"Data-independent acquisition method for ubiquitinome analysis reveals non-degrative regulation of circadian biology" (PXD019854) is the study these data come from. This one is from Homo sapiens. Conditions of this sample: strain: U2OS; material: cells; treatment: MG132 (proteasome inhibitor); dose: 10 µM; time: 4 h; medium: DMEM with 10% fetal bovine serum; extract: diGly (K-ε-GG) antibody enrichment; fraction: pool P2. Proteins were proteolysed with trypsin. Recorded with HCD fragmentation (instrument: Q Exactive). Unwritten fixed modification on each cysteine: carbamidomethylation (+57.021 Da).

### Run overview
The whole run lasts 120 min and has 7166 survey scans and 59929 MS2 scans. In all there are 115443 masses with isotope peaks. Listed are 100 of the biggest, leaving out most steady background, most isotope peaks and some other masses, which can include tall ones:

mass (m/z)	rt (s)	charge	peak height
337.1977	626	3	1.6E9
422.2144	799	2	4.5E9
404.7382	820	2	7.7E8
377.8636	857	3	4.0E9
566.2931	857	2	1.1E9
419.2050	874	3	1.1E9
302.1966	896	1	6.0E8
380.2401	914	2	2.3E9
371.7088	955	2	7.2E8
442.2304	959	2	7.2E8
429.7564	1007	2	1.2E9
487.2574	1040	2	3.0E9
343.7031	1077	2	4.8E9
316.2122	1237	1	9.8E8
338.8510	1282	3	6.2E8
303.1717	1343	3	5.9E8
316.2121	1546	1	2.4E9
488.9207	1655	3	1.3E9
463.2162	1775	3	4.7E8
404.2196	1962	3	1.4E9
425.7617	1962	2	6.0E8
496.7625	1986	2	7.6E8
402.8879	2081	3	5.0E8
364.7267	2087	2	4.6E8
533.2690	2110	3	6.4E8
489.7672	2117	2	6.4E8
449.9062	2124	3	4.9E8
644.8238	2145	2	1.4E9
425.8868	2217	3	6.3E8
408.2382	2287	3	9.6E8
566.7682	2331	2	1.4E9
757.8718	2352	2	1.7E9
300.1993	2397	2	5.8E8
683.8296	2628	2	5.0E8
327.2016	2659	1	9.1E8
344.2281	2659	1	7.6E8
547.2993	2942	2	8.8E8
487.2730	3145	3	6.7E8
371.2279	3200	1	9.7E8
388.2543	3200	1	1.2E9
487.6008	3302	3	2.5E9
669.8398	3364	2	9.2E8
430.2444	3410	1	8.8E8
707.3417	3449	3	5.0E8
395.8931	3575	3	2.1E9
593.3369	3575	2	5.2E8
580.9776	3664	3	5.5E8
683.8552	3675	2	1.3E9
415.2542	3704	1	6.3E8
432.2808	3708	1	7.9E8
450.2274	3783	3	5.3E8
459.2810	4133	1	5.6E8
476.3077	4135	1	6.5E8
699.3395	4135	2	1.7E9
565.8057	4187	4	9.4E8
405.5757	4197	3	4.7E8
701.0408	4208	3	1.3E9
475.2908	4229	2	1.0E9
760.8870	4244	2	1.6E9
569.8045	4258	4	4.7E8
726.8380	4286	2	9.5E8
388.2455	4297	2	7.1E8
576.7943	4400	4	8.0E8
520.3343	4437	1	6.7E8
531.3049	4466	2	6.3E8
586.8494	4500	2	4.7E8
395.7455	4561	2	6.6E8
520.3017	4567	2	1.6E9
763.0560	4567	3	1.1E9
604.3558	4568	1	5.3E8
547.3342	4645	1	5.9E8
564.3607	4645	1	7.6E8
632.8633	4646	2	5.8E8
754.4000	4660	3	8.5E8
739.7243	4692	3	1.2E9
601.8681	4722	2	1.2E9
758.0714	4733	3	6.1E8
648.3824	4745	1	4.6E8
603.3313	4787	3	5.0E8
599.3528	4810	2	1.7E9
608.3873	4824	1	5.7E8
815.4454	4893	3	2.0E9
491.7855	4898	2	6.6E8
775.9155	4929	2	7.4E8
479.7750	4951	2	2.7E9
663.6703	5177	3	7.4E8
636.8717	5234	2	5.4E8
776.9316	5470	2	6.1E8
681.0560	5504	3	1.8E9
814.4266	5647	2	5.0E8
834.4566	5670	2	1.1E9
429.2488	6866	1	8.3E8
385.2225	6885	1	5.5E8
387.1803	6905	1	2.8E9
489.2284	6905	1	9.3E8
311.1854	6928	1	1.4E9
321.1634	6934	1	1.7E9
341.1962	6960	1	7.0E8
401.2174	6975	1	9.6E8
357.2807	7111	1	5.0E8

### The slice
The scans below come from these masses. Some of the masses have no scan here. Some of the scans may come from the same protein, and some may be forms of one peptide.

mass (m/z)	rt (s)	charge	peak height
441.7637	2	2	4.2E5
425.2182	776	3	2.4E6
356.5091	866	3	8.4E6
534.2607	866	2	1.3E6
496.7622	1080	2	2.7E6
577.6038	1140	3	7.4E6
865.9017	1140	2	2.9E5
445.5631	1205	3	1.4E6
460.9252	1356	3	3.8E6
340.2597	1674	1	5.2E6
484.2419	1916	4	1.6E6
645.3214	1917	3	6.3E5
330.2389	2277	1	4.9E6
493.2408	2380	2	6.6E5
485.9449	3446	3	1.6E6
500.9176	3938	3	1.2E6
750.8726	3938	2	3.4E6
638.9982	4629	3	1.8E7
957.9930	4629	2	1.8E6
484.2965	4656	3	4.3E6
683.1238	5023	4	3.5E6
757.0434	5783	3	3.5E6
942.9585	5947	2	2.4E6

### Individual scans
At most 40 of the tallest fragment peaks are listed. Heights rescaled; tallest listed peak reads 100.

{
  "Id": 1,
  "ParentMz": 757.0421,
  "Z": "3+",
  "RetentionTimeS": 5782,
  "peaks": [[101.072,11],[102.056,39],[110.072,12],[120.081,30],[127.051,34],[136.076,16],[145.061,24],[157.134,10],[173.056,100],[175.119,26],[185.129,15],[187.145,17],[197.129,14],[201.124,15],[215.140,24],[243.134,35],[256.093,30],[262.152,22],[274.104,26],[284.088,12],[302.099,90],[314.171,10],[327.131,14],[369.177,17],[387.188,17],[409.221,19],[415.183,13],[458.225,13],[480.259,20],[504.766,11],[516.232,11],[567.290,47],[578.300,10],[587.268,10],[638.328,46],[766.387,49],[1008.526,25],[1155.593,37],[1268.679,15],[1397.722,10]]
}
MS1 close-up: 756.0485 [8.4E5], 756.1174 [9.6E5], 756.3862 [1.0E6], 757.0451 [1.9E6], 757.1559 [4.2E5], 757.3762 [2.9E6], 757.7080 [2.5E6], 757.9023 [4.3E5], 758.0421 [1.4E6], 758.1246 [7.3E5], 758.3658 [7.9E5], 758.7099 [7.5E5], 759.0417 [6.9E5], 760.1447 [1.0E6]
Peak labels: imm(Q) (101.072) | imm(E) (102.056) | imm(F) (120.081) | a2 (145.061) | int. LA-CO (157.134) | b2 (173.056) | y1 (175.119) | int. LA (185.129) | int. EL-CO (215.140) | int. EL (243.134) | y2 (262.152) | a3 (274.104) | b3-H2O (284.088) | b3 (302.099) | int. ELA (314.171) | a4 (387.188) | y3 (409.221) | b4 (415.183) | y4 (480.259) | y8++ (504.766) | y5 (567.290) | y9++ (578.300) | y6 (638.328) | y7 (766.387) | y8 (1008.526) | y9 (1155.593) | y10 (1268.679) | y11 (1397.722)
Suggested sequence: GDELADSALEIFK(+114.04)QASAFSR 99%

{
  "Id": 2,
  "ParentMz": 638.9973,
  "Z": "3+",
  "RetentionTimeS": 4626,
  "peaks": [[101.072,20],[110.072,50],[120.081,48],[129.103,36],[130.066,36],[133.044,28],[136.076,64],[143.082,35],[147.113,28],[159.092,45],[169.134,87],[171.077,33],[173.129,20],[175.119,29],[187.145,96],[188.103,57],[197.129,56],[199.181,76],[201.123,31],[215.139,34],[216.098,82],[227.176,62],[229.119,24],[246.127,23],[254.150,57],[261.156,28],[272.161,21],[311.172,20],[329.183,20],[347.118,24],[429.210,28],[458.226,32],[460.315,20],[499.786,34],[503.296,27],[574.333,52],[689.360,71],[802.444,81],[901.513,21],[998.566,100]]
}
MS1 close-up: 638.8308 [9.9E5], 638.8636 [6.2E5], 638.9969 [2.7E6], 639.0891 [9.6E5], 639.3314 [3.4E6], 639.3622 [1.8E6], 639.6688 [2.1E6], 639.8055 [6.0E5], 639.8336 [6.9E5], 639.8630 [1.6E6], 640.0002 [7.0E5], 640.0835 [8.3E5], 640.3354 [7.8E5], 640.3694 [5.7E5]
Peak labels: y1-H2O (129.103) | imm(C(cam)) (133.044) | y1 (147.113) | imm(W) (159.092) | int. PV-CO (169.134) | int. TL-CO (187.145) | a2 (188.103) | int. PV (197.129) | int. ID-CO (201.123) | int. TL (215.139) | b2 (216.098) | int. ID (229.119) | y2 (261.156) | b3-H2O (311.172) | b3 (329.183) | int. WC (347.118) | int. DAK(+114.04) (429.210) | b4 (458.226) | y8++ (499.786) | y3 (503.296) | y4 (574.333) | y5 (689.360) | y6 (802.444) | y7 (901.513) | y8 (998.566)
Suggested sequence: NTLEWCLPVIDAK(+114.04)NK 99%

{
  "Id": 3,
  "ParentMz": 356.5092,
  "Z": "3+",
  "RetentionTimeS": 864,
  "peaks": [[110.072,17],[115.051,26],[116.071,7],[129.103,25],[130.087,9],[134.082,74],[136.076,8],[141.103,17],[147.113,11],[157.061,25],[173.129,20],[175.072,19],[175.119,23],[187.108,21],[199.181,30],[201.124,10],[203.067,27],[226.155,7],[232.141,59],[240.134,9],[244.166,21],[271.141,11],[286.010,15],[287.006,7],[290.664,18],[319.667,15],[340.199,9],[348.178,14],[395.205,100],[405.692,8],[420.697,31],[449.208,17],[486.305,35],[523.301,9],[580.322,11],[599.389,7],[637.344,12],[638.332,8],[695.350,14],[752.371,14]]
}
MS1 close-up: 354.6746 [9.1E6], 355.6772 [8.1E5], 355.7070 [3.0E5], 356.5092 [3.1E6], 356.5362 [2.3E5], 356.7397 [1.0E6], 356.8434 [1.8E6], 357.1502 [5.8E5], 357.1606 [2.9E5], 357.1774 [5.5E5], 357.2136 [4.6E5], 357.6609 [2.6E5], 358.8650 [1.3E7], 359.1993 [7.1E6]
Peak labels: imm(Y) (136.076) | a2 (173.129) | y1 (175.119) | b2 (201.124) | y2 (232.141) | y3 (395.205) | y4 (637.344) | y5 (752.371)
Suggested sequence: ISDDK(+114.04)YGR 99%

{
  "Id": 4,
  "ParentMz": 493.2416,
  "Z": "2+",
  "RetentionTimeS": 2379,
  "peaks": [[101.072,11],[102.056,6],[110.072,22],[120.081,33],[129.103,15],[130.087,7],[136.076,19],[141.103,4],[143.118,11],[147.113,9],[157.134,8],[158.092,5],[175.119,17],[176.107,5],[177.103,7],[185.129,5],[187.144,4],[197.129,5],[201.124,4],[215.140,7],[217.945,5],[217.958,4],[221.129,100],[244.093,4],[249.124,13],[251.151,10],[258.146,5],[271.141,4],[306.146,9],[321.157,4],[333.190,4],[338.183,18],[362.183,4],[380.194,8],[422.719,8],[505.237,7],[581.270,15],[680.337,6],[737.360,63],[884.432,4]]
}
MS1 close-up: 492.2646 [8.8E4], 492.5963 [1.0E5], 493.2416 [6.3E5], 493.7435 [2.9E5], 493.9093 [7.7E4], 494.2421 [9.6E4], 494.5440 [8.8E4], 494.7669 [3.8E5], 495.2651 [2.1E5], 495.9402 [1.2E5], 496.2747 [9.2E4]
Peak labels: imm(E) (102.056) | imm(F) (120.081) | imm(Y) (136.076) | y1-NH3 (158.092) | y1 (175.119) | a2 (221.129) | int. NE (244.093) | b2 (249.124) | int. GVN (271.141) | b3 (306.146) | y2-NH3 (321.157) | y2 (338.183) | y4 (581.270) | y5 (680.337) | y6 (737.360) | y7 (884.432)
Suggested sequence: TFGVNEYR 99%

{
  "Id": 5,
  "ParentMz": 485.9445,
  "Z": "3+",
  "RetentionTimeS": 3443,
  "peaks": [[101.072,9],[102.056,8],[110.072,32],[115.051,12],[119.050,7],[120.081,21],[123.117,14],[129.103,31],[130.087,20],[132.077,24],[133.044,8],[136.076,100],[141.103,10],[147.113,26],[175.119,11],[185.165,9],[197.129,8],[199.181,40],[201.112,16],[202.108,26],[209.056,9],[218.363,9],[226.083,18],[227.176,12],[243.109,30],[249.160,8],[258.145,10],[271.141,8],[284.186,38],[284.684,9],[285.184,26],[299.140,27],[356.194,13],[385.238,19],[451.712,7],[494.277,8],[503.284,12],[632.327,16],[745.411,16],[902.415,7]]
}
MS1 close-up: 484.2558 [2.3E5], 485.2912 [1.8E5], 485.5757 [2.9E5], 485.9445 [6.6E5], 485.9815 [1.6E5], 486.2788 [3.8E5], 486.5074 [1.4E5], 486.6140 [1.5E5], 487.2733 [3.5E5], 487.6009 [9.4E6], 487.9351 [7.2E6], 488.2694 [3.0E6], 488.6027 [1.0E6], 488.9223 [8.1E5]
Peak labels: imm(Q) (101.072) | imm(E) (102.056) | y1-H2O (129.103) | y1-NH3 (130.087) | y1 (147.113) | b2-NH3 (226.083) | b2 (243.109) | y2-H2O (258.145) | b3 (356.194) | y7++ (494.277) | y4 (503.284) | y5 (632.327) | y6 (745.411)
Suggested sequence: NQIIK(+114.04)LENLEK 99%

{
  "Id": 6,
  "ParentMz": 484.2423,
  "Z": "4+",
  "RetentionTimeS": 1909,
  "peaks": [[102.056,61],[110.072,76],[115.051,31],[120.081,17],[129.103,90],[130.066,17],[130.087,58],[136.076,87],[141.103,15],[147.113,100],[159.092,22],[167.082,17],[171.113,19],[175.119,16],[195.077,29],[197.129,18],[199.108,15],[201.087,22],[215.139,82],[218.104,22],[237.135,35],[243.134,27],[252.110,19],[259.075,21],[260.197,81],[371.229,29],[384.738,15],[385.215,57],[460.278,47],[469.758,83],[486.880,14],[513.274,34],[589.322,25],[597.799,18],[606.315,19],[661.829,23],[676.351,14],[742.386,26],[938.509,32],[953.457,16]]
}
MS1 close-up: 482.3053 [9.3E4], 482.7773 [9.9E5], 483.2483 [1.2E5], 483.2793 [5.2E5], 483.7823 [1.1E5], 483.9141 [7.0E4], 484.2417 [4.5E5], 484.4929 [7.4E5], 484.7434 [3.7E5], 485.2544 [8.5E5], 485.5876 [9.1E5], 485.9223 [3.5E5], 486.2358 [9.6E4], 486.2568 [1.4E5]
Peak labels: imm(E) (102.056) | imm(H) (110.072) | y1-H2O (129.103) | y1-NH3 (130.087) | imm(Y) (136.076) | y1 (147.113) | b2-NH3 (259.075) | y2 (260.197) | y3-H2O (371.229) | y4 (460.278) | y5 (589.322) | y6 (676.351) | y8 (953.457)
Suggested sequence: QM(+15.99)K(+114.04)NIVHNYSEAEIK 90%

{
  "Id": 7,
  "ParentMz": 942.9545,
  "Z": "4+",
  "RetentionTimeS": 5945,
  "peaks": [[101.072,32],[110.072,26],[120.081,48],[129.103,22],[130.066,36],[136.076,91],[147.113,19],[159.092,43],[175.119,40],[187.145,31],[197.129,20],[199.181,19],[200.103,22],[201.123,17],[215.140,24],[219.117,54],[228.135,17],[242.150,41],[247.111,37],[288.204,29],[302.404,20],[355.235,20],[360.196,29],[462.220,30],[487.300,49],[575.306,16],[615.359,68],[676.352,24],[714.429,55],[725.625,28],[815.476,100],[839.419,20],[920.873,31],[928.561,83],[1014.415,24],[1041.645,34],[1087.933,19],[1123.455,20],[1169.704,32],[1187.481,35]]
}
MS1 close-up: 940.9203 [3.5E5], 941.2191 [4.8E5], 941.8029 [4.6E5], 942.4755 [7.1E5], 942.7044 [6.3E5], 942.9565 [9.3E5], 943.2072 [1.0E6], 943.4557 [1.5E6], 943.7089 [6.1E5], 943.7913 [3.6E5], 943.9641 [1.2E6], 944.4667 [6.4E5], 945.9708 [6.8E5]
Peak labels: no assignments
Suggested sequence: none found

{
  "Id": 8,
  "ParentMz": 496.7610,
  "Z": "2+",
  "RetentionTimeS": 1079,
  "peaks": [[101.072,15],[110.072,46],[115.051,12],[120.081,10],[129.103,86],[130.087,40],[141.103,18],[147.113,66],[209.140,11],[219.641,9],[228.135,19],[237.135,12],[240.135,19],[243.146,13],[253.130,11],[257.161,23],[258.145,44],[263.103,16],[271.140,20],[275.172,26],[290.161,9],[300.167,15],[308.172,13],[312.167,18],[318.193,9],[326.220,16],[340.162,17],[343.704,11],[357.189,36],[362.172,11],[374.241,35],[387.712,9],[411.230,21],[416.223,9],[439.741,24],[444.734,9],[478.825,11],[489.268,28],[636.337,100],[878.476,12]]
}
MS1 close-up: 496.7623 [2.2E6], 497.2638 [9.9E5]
Peak labels: imm(Q) (101.072) | imm(F) (120.081) | y1-H2O (129.103) | y1-NH3 (130.087) | y1 (147.113) | int. VQ (228.135) | y2-H2O (257.161) | y2-NH3 (258.145) | int. FD (263.103) | y2 (275.172) | b2-NH3 (340.162) | b2 (357.189) | int. FDV (362.172) | y3 (374.241) | y6++ (439.741) | y4 (489.268) | y5 (636.337) | y6 (878.476)
Suggested sequence: NK(+114.04)FDVQK 99%

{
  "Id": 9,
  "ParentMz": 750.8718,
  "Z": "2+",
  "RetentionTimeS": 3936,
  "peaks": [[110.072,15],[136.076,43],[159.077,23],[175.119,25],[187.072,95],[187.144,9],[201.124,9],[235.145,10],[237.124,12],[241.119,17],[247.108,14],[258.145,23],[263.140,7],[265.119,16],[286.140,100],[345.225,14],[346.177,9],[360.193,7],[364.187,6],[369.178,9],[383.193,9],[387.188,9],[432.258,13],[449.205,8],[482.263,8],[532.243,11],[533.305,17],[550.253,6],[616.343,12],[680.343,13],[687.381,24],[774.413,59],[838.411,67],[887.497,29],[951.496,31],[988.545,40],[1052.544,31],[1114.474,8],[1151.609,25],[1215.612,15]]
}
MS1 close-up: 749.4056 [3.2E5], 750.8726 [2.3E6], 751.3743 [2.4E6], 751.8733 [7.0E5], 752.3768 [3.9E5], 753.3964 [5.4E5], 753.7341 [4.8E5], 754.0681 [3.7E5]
Peak labels: imm(Y) (136.076) | a2 (159.077) | y1 (175.119) | b2 (187.072) | int. LS (201.124) | int. VY-CO (235.145) | int. YT-CO (237.124) | int. YT-H2O (247.108) | a3 (258.145) | int. VY (263.140) | int. YT (265.119) | b3 (286.140) | y3 (345.225) | int. VYT-H2O (346.177) | int. VYT (364.187) | y4 (432.258) | b4 (449.205) | b5-H2O (532.243) | y5 (533.305) | b5 (550.253) | y6-CH4SO (616.343) | y6 (680.343) | y7-CH4SO (687.381) | y8-CH4SO (774.413) | y8 (838.411) | y9-CH4SO (887.497) | y9 (951.496) | y10-CH4SO (988.545) | y10 (1052.544) | y11-CH4SO (1151.609) | y11 (1215.612)
Suggested sequence: DAVYTLSAM(+15.99)TSGIR 99%

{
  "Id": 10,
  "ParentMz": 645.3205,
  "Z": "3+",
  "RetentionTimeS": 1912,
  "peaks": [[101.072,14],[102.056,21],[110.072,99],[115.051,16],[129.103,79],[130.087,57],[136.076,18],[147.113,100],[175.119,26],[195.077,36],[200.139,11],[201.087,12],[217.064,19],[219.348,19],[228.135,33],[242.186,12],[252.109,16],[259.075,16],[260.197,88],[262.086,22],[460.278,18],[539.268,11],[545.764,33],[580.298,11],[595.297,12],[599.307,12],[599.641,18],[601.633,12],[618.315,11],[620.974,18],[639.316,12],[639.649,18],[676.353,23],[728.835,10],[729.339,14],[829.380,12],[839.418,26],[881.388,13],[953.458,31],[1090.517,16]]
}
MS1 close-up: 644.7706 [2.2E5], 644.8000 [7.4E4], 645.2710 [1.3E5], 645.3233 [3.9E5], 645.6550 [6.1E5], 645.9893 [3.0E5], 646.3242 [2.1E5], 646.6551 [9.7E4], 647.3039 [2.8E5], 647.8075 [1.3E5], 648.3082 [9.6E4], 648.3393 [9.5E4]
The same neutral mass as scan 6, at another charge and at about the same time. Recurring here: that scan's y1, y2, y4, y6 and y8.
Peak labels: a1 (101.072) | imm(E) (102.056) | imm(H) (110.072) | y1-H2O (129.103) | y1-NH3 (130.087) | imm(Y) (136.076) | y1 (147.113) | int. NI-CO (200.139) | int. EA (201.087) | int. NI (228.135) | y2-H2O (242.186) | int. HN (252.109) | b2-NH3 (259.075) | y2 (260.197) | y4 (460.278) | b8-H2O++ (539.268) | y9++ (545.764) | y10++ (595.297) | prec-H2O+++ (639.316) | prec-NH3+++ (639.649) | y6 (676.353) | b11-H2O++ (728.835) | b11-H2O++ isotope (729.339) | y7 (839.418) | y8 (953.458) | y9 (1090.517)
Suggested sequence: QM(+15.99)K(+114.04)NIVHNYSEAEIK 99%

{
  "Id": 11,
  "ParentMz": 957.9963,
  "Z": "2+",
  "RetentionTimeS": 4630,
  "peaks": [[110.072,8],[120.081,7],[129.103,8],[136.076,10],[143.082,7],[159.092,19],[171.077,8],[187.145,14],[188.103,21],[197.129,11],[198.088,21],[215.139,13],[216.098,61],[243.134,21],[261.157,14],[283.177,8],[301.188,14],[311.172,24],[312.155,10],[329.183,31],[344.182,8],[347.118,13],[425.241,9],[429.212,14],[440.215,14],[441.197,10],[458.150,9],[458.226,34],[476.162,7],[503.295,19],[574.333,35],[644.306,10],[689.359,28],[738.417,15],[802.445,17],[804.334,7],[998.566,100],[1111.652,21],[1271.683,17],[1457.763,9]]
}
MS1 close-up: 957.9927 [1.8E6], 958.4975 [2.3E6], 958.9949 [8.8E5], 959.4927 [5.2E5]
The same neutral mass as scan 2, at another charge and at about the same time. Shared peaks include that scan's b3, b4, y2, y3, y4, y5, y6 and y8.
Peak labels: y1-H2O (129.103) | imm(W) (159.092) | int. TL-CO (187.145) | a2 (188.103) | int. PV (197.129) | b2-H2O (198.088) | int. TL (215.139) | b2 (216.098) | int. LE (243.134) | y2 (261.157) | a3 (301.188) | b3-H2O (311.172) | b3-NH3 (312.155) | b3 (329.183) | int. TLE (344.182) | int. WC (347.118) | int. PVID (425.241) | int. LEW (429.212) | b4-H2O (440.215) | b4-NH3 (441.197) | int. EWC-H2O (458.150) | b4 (458.226) | int. EWC (476.162) | y3 (503.295) | y4 (574.333) | b5 (644.306) | y5 (689.359) | int. PVIDAK(+114.04) (738.417) | y6 (802.445) | b6 (804.334) | y8 (998.566) | y9 (1111.652) | y10 (1271.683) | y11 (1457.763)
Suggested sequence: NTLEWCLPVIDAK(+114.04)NK 99%

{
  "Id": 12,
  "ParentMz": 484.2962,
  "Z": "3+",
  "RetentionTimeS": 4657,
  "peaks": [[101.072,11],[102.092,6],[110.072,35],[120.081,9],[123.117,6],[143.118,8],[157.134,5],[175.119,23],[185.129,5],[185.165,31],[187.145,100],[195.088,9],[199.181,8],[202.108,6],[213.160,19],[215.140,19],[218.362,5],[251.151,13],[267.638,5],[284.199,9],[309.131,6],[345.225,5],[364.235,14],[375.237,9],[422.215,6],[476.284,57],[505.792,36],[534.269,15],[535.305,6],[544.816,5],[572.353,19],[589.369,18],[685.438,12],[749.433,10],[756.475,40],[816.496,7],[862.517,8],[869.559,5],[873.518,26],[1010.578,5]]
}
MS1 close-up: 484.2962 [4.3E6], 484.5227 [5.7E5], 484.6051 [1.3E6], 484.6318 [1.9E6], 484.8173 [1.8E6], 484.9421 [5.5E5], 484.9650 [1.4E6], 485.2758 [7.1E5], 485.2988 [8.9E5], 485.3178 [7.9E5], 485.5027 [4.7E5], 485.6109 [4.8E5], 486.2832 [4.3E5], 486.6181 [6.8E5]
Peak labels: imm(H) (110.072) | y1 (175.119) | a2 (187.145) | int. HG (195.088) | b2 (215.140) | int. LH (251.151) | int. HGN (309.131) | int. LLH (364.235) | y3 (375.237) | int. LHGN (422.215) | y4 (476.284) | y9++ (505.792) | y5 (589.369) | b7 (749.433) | y7 (816.496) | b8 (862.517) | y8 (873.518) | y9 (1010.578)
Suggested sequence: TLLLHGNIITSLR 99%

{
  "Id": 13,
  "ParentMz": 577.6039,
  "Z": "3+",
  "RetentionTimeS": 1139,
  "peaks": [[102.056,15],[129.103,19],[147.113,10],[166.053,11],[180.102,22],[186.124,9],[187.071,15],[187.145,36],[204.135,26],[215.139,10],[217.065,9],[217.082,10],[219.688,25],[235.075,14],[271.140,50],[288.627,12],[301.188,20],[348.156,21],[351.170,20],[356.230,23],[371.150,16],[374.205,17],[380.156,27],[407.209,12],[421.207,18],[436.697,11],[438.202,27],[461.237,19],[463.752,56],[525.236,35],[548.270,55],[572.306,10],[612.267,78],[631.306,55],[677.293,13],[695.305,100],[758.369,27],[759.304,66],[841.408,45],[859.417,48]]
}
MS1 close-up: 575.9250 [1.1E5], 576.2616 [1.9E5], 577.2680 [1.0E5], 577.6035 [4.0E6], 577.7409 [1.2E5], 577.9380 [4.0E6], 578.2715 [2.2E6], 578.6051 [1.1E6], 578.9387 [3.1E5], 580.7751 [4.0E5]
Peak labels: imm(E) (102.056) | y1-H2O (129.103) | y1 (147.113) | y2-H2O (186.124) | int. EG (187.071) | int. TI-CO (187.145) | y2 (204.135) | int. TI (215.139) | int. M(+15.99)S-H2O (217.065) | int. SE (217.082) | int. M(+15.99)S (235.075) | y7-CH4SO++ (348.156) | y3 (351.170) | b2 (356.230) | y7-H2O++ (371.150) | y4-CH4SO (374.205) | y7++ (380.156) | b7-H2O++ (421.207) | y8++ (436.697) | y4 (438.202) | y5-CH4SO (461.237) | y5 (525.236) | y6-CH4SO (548.270) | b4 (572.306) | y6 (612.267) | y7-CH4SO (695.305) | b6 (758.369) | y7 (759.304) | b7-H2O (841.408) | b7 (859.417)
Suggested sequence: LK(+114.04)SEGETIM(+15.99)SSSM(+15.99)GK 99%

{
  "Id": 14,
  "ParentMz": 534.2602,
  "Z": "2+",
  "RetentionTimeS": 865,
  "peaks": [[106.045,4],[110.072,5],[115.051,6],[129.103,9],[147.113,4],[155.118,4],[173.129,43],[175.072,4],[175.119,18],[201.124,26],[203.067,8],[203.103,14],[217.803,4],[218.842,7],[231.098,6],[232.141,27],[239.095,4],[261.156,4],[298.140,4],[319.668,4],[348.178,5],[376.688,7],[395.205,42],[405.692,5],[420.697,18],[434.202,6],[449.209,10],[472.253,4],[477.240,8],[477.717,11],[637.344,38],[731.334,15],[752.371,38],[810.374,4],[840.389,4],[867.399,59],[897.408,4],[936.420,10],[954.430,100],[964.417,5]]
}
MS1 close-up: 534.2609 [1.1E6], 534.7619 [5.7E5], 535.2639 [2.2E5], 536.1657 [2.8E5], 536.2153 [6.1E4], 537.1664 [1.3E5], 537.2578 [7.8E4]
The same neutral mass as scan 3, at another charge and at about the same time. Recurring here: scan 3's b2, y1, y2, y3, y4 and y5.
Peak labels: a2 (173.129) | int. SD-CO (175.072) | y1 (175.119) | b2 (201.124) | int. SD (203.067) | y2 (232.141) | b3-H2O (298.140) | y5++ (376.688) | y3 (395.205) | y6++ (434.202) | y7++ (477.717) | y4 (637.344) | y5 (752.371) | y6 (867.399) | y7-H2O (936.420) | y7 (954.430)
Suggested sequence: ISDDK(+114.04)YGR 99%

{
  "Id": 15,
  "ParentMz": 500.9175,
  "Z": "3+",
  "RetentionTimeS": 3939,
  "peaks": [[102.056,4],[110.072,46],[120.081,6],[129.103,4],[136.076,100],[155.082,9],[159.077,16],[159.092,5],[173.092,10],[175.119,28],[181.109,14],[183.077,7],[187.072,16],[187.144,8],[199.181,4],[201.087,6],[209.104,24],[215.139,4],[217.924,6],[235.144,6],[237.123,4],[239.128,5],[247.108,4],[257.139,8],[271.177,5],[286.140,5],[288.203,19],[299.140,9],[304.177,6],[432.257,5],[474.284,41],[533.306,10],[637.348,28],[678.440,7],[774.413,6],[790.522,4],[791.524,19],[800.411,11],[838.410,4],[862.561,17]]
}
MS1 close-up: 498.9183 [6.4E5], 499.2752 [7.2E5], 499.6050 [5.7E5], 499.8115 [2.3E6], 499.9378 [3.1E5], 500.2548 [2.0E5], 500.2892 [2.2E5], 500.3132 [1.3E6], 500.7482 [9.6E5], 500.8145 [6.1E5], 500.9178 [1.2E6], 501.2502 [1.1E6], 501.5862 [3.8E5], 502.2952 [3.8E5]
The same neutral mass as scan 9, at another charge and at about the same time. The peaks in common include that scan's b2, b3, y1, y4, y5 and y8.
Peak labels: imm(Y) (136.076) | a2 (159.077) | y1 (175.119) | b2 (187.072) | y2-NH3 (271.177) | b3 (286.140) | y2 (288.203) | y4 (432.257) | y5 (533.306) | y8-CH4SO (774.413) | y8 (838.410)
Suggested sequence: DAVYTLSAM(+15.99)TSGIR 99%

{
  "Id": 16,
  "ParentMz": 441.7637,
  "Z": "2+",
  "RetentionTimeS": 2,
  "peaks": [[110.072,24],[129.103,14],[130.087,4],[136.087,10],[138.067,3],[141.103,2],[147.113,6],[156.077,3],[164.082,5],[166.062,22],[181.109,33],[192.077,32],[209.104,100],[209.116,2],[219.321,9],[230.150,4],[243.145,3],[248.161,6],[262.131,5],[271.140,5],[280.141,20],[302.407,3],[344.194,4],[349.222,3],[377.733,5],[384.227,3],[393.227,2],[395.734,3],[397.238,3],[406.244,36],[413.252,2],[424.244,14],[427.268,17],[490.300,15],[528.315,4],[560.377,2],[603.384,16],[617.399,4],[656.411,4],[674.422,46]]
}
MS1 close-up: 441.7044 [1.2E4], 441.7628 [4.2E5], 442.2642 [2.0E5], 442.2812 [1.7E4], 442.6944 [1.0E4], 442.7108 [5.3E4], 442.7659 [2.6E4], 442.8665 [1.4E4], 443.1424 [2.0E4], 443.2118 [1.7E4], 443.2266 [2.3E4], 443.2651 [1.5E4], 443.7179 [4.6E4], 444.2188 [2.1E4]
Peak labels: imm(H) (110.072) | y1-H2O (129.103) | y1-NH3 (130.087) | y1 (147.113) | a2 (181.109) | b2 (209.104) | y2-H2O (230.150) | y2 (248.161) | b3-H2O (262.131) | b3 (280.141) | int. K(+114.04)T (344.194) | b4 (393.227) | y6-H2O++ (397.238) | y6++ (406.244) | int. ALK(+114.04) (427.268) | y3 (490.300) | int. ALK(+114.04)T (528.315) | y4 (603.384) | y5-H2O (656.411) | y5 (674.422)
Suggested sequence: AHALK(+114.04)TK 99%

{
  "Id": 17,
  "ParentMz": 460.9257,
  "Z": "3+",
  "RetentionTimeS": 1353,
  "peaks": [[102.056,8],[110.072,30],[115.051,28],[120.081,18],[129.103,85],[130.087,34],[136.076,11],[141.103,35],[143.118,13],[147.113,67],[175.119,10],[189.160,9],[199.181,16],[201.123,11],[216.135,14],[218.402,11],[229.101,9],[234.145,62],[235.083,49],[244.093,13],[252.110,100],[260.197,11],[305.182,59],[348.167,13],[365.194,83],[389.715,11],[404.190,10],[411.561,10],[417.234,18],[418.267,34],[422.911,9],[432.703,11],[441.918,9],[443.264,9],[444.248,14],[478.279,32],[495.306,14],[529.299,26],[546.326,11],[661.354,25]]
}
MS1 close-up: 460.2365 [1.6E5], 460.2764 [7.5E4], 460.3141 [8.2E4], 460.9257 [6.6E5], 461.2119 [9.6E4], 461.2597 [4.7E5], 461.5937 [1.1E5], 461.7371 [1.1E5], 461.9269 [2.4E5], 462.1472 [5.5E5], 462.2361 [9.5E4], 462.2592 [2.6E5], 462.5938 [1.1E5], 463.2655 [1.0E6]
Peak labels: imm(H) (110.072) | y1-H2O (129.103) | y1-NH3 (130.087) | y1 (147.113) | y4-NH3++ (201.123) | y2-H2O (216.135) | y2 (234.145) | b2-NH3 (235.083) | int. DQ (244.093) | b2 (252.110) | y3 (305.182) | b3-NH3 (348.167) | b3 (365.194) | y4 (418.267) | y10+++ (422.911) | b4 (478.279) | y5-NH3 (529.299) | y5 (546.326) | y6 (661.354)
Suggested sequence: NHIIK(+114.04)DQLASK 99%

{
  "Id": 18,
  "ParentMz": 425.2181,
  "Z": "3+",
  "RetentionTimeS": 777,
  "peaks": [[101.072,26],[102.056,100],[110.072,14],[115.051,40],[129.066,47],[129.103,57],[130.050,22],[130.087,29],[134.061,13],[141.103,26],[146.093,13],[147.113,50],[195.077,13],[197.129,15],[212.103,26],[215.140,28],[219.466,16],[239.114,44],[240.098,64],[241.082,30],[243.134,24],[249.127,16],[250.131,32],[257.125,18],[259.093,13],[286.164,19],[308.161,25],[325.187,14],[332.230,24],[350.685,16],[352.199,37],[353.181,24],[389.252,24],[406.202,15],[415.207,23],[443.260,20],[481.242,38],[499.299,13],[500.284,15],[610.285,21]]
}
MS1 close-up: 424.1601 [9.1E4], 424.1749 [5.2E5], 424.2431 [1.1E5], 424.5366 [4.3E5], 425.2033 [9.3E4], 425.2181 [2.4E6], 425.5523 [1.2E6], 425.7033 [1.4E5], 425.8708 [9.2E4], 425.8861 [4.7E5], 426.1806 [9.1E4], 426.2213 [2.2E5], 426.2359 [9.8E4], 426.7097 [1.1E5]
Peak labels: a1 (101.072) | imm(E) (102.056) | y1-H2O (129.103) | y1-NH3 (130.087) | y1 (147.113) | b2-H2O (239.114) | b2-NH3 (240.098) | b2 (257.125) | b3-H2O (352.199) | b3-NH3 (353.181) | y2 (389.252) | b4-H2O (481.242) | y3-H2O (499.299) | y3-NH3 (500.284) | b5-H2O (610.285)
Suggested sequence: QQLEEEQK(+114.04)K 90%

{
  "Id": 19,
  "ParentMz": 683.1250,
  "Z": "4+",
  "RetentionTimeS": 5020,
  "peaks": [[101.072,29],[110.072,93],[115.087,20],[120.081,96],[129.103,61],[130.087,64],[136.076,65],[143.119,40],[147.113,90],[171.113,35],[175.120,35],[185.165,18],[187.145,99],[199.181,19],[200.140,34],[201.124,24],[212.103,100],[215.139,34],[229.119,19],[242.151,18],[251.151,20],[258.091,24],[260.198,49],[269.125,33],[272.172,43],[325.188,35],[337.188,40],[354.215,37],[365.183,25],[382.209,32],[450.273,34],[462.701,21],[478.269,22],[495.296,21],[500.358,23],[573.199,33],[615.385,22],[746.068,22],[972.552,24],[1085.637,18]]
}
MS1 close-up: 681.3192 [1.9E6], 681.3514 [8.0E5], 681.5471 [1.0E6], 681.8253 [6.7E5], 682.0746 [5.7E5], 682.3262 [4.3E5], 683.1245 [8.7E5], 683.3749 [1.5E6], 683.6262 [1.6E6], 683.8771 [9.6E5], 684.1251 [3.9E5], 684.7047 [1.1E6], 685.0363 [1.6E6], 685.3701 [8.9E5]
Peak labels: imm(Q) (101.072) | imm(H) (110.072) | y1-H2O (129.103) | y1-NH3 (130.087) | a2 (143.119) | y1 (147.113) | b2 (171.113) | y3++ (187.145) | int. DI-CO (201.124) | int. PN (212.103) | int. TL (215.139) | int. DI (229.119) | int. QI (242.151) | int. IH (251.151) | int. PC (258.091) | y2 (260.198) | int. GPN (269.125) | int. PNL (325.188) | a4 (354.215) | b4-NH3 (365.183) | b4 (382.209) | b5-NH3 (478.269) | b5 (495.296) | int. PCEAD (573.199) | y5 (615.385) | y7 (972.552) | y8 (1085.637)
Suggested sequence: LGPNLPCEADIHTLILDK(+114.04)NQIIK 90%

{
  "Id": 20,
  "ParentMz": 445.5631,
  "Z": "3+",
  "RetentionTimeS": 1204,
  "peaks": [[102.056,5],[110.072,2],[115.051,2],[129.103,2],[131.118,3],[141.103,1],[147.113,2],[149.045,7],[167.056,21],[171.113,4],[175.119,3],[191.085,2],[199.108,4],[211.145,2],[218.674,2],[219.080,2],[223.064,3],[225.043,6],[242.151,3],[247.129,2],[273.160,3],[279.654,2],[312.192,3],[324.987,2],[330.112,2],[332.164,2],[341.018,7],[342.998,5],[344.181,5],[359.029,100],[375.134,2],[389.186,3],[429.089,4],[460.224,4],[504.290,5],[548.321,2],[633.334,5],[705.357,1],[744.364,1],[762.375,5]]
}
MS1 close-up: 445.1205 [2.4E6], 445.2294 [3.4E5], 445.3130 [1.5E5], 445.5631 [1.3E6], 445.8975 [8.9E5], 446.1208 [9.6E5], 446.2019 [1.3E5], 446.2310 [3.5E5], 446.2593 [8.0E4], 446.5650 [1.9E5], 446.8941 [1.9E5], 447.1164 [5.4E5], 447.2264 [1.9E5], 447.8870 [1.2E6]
Peak labels: imm(E) (102.056) | y1 (175.119) | b2 (242.151) | b3 (389.186) | b4 (460.224) | y3 (504.290) | y4 (633.334) | y5-H2O (744.364) | y5 (762.375)
Suggested sequence: LQM(+15.99)AIEESK(+114.04)R 90%

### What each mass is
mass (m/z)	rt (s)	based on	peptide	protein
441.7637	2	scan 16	AHALK(+114.04)TK	EPN1
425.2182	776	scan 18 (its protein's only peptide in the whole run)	QQLEEEQK(+114.04)K	CERK (rests on one peptide)
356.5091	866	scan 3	ISDDK(+114.04)YGR	ARCN1
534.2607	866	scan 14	ISDDK(+114.04)YGR	ARCN1
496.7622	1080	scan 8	NK(+114.04)FDVQK	HBS1L
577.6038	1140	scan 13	LK(+114.04)SEGETIM(+15.99)SSSM(+15.99)GK	ARCN1
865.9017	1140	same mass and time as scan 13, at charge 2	LK(+114.04)SEGETIM(+15.99)SSSM(+15.99)GK	ARCN1
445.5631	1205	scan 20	LQM(+15.99)AIEESK(+114.04)R	EPN1
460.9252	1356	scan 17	NHIIK(+114.04)DQLASK	TGFBI
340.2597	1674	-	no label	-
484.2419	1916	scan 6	QM(+15.99)K(+114.04)NIVHNYSEAEIK	EPN1
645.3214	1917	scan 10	QM(+15.99)K(+114.04)NIVHNYSEAEIK	EPN1
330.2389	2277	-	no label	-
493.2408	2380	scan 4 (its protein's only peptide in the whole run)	TFGVNEYR	TAF2 (rests on one peptide)
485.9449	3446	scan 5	NQIIK(+114.04)LENLEK	CEP97
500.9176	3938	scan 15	DAVYTLSAM(+15.99)TSGIR	TRIOBP
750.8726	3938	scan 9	DAVYTLSAM(+15.99)TSGIR	TRIOBP
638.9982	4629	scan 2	NTLEWCLPVIDAK(+114.04)NK	ARCN1
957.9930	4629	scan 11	NTLEWCLPVIDAK(+114.04)NK	ARCN1
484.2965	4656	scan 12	TLLLHGNIITSLR	CEP97
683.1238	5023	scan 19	LGPNLPCEADIHTLILDK(+114.04)NQIIK	CEP97
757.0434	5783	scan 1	GDELADSALEIFK(+114.04)QASAFSR	TGFBI
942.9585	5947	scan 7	no label	-

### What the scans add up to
- Scans 1 and 17: 2 peptides of Transforming growth factor-beta-induced protein ig-h3 (TGFBI, Q15582). These scans cover residues 437-447 and 643-662 of its 683 residues.
- Scans 2, 3, 11, 13 and 14: 3 peptides of Coatomer subunit delta (ARCN1, P48444). These scans cover residues 242-256, 305-312 and 436-450 of its 511 residues.
- Scans 5, 12 and 19: 3 peptides of Centrosomal protein of 97 kDa (CEP97, Q8IW35). These scans cover residues 28-56 and 150-162 of its 865 residues.
- Scans 6, 10, 16 and 20: 3 peptides of Epsin-1 (EPN1, Q9Y6I3). These scans cover residues 9-23, 145-151 and 238-247 of its 576 residues.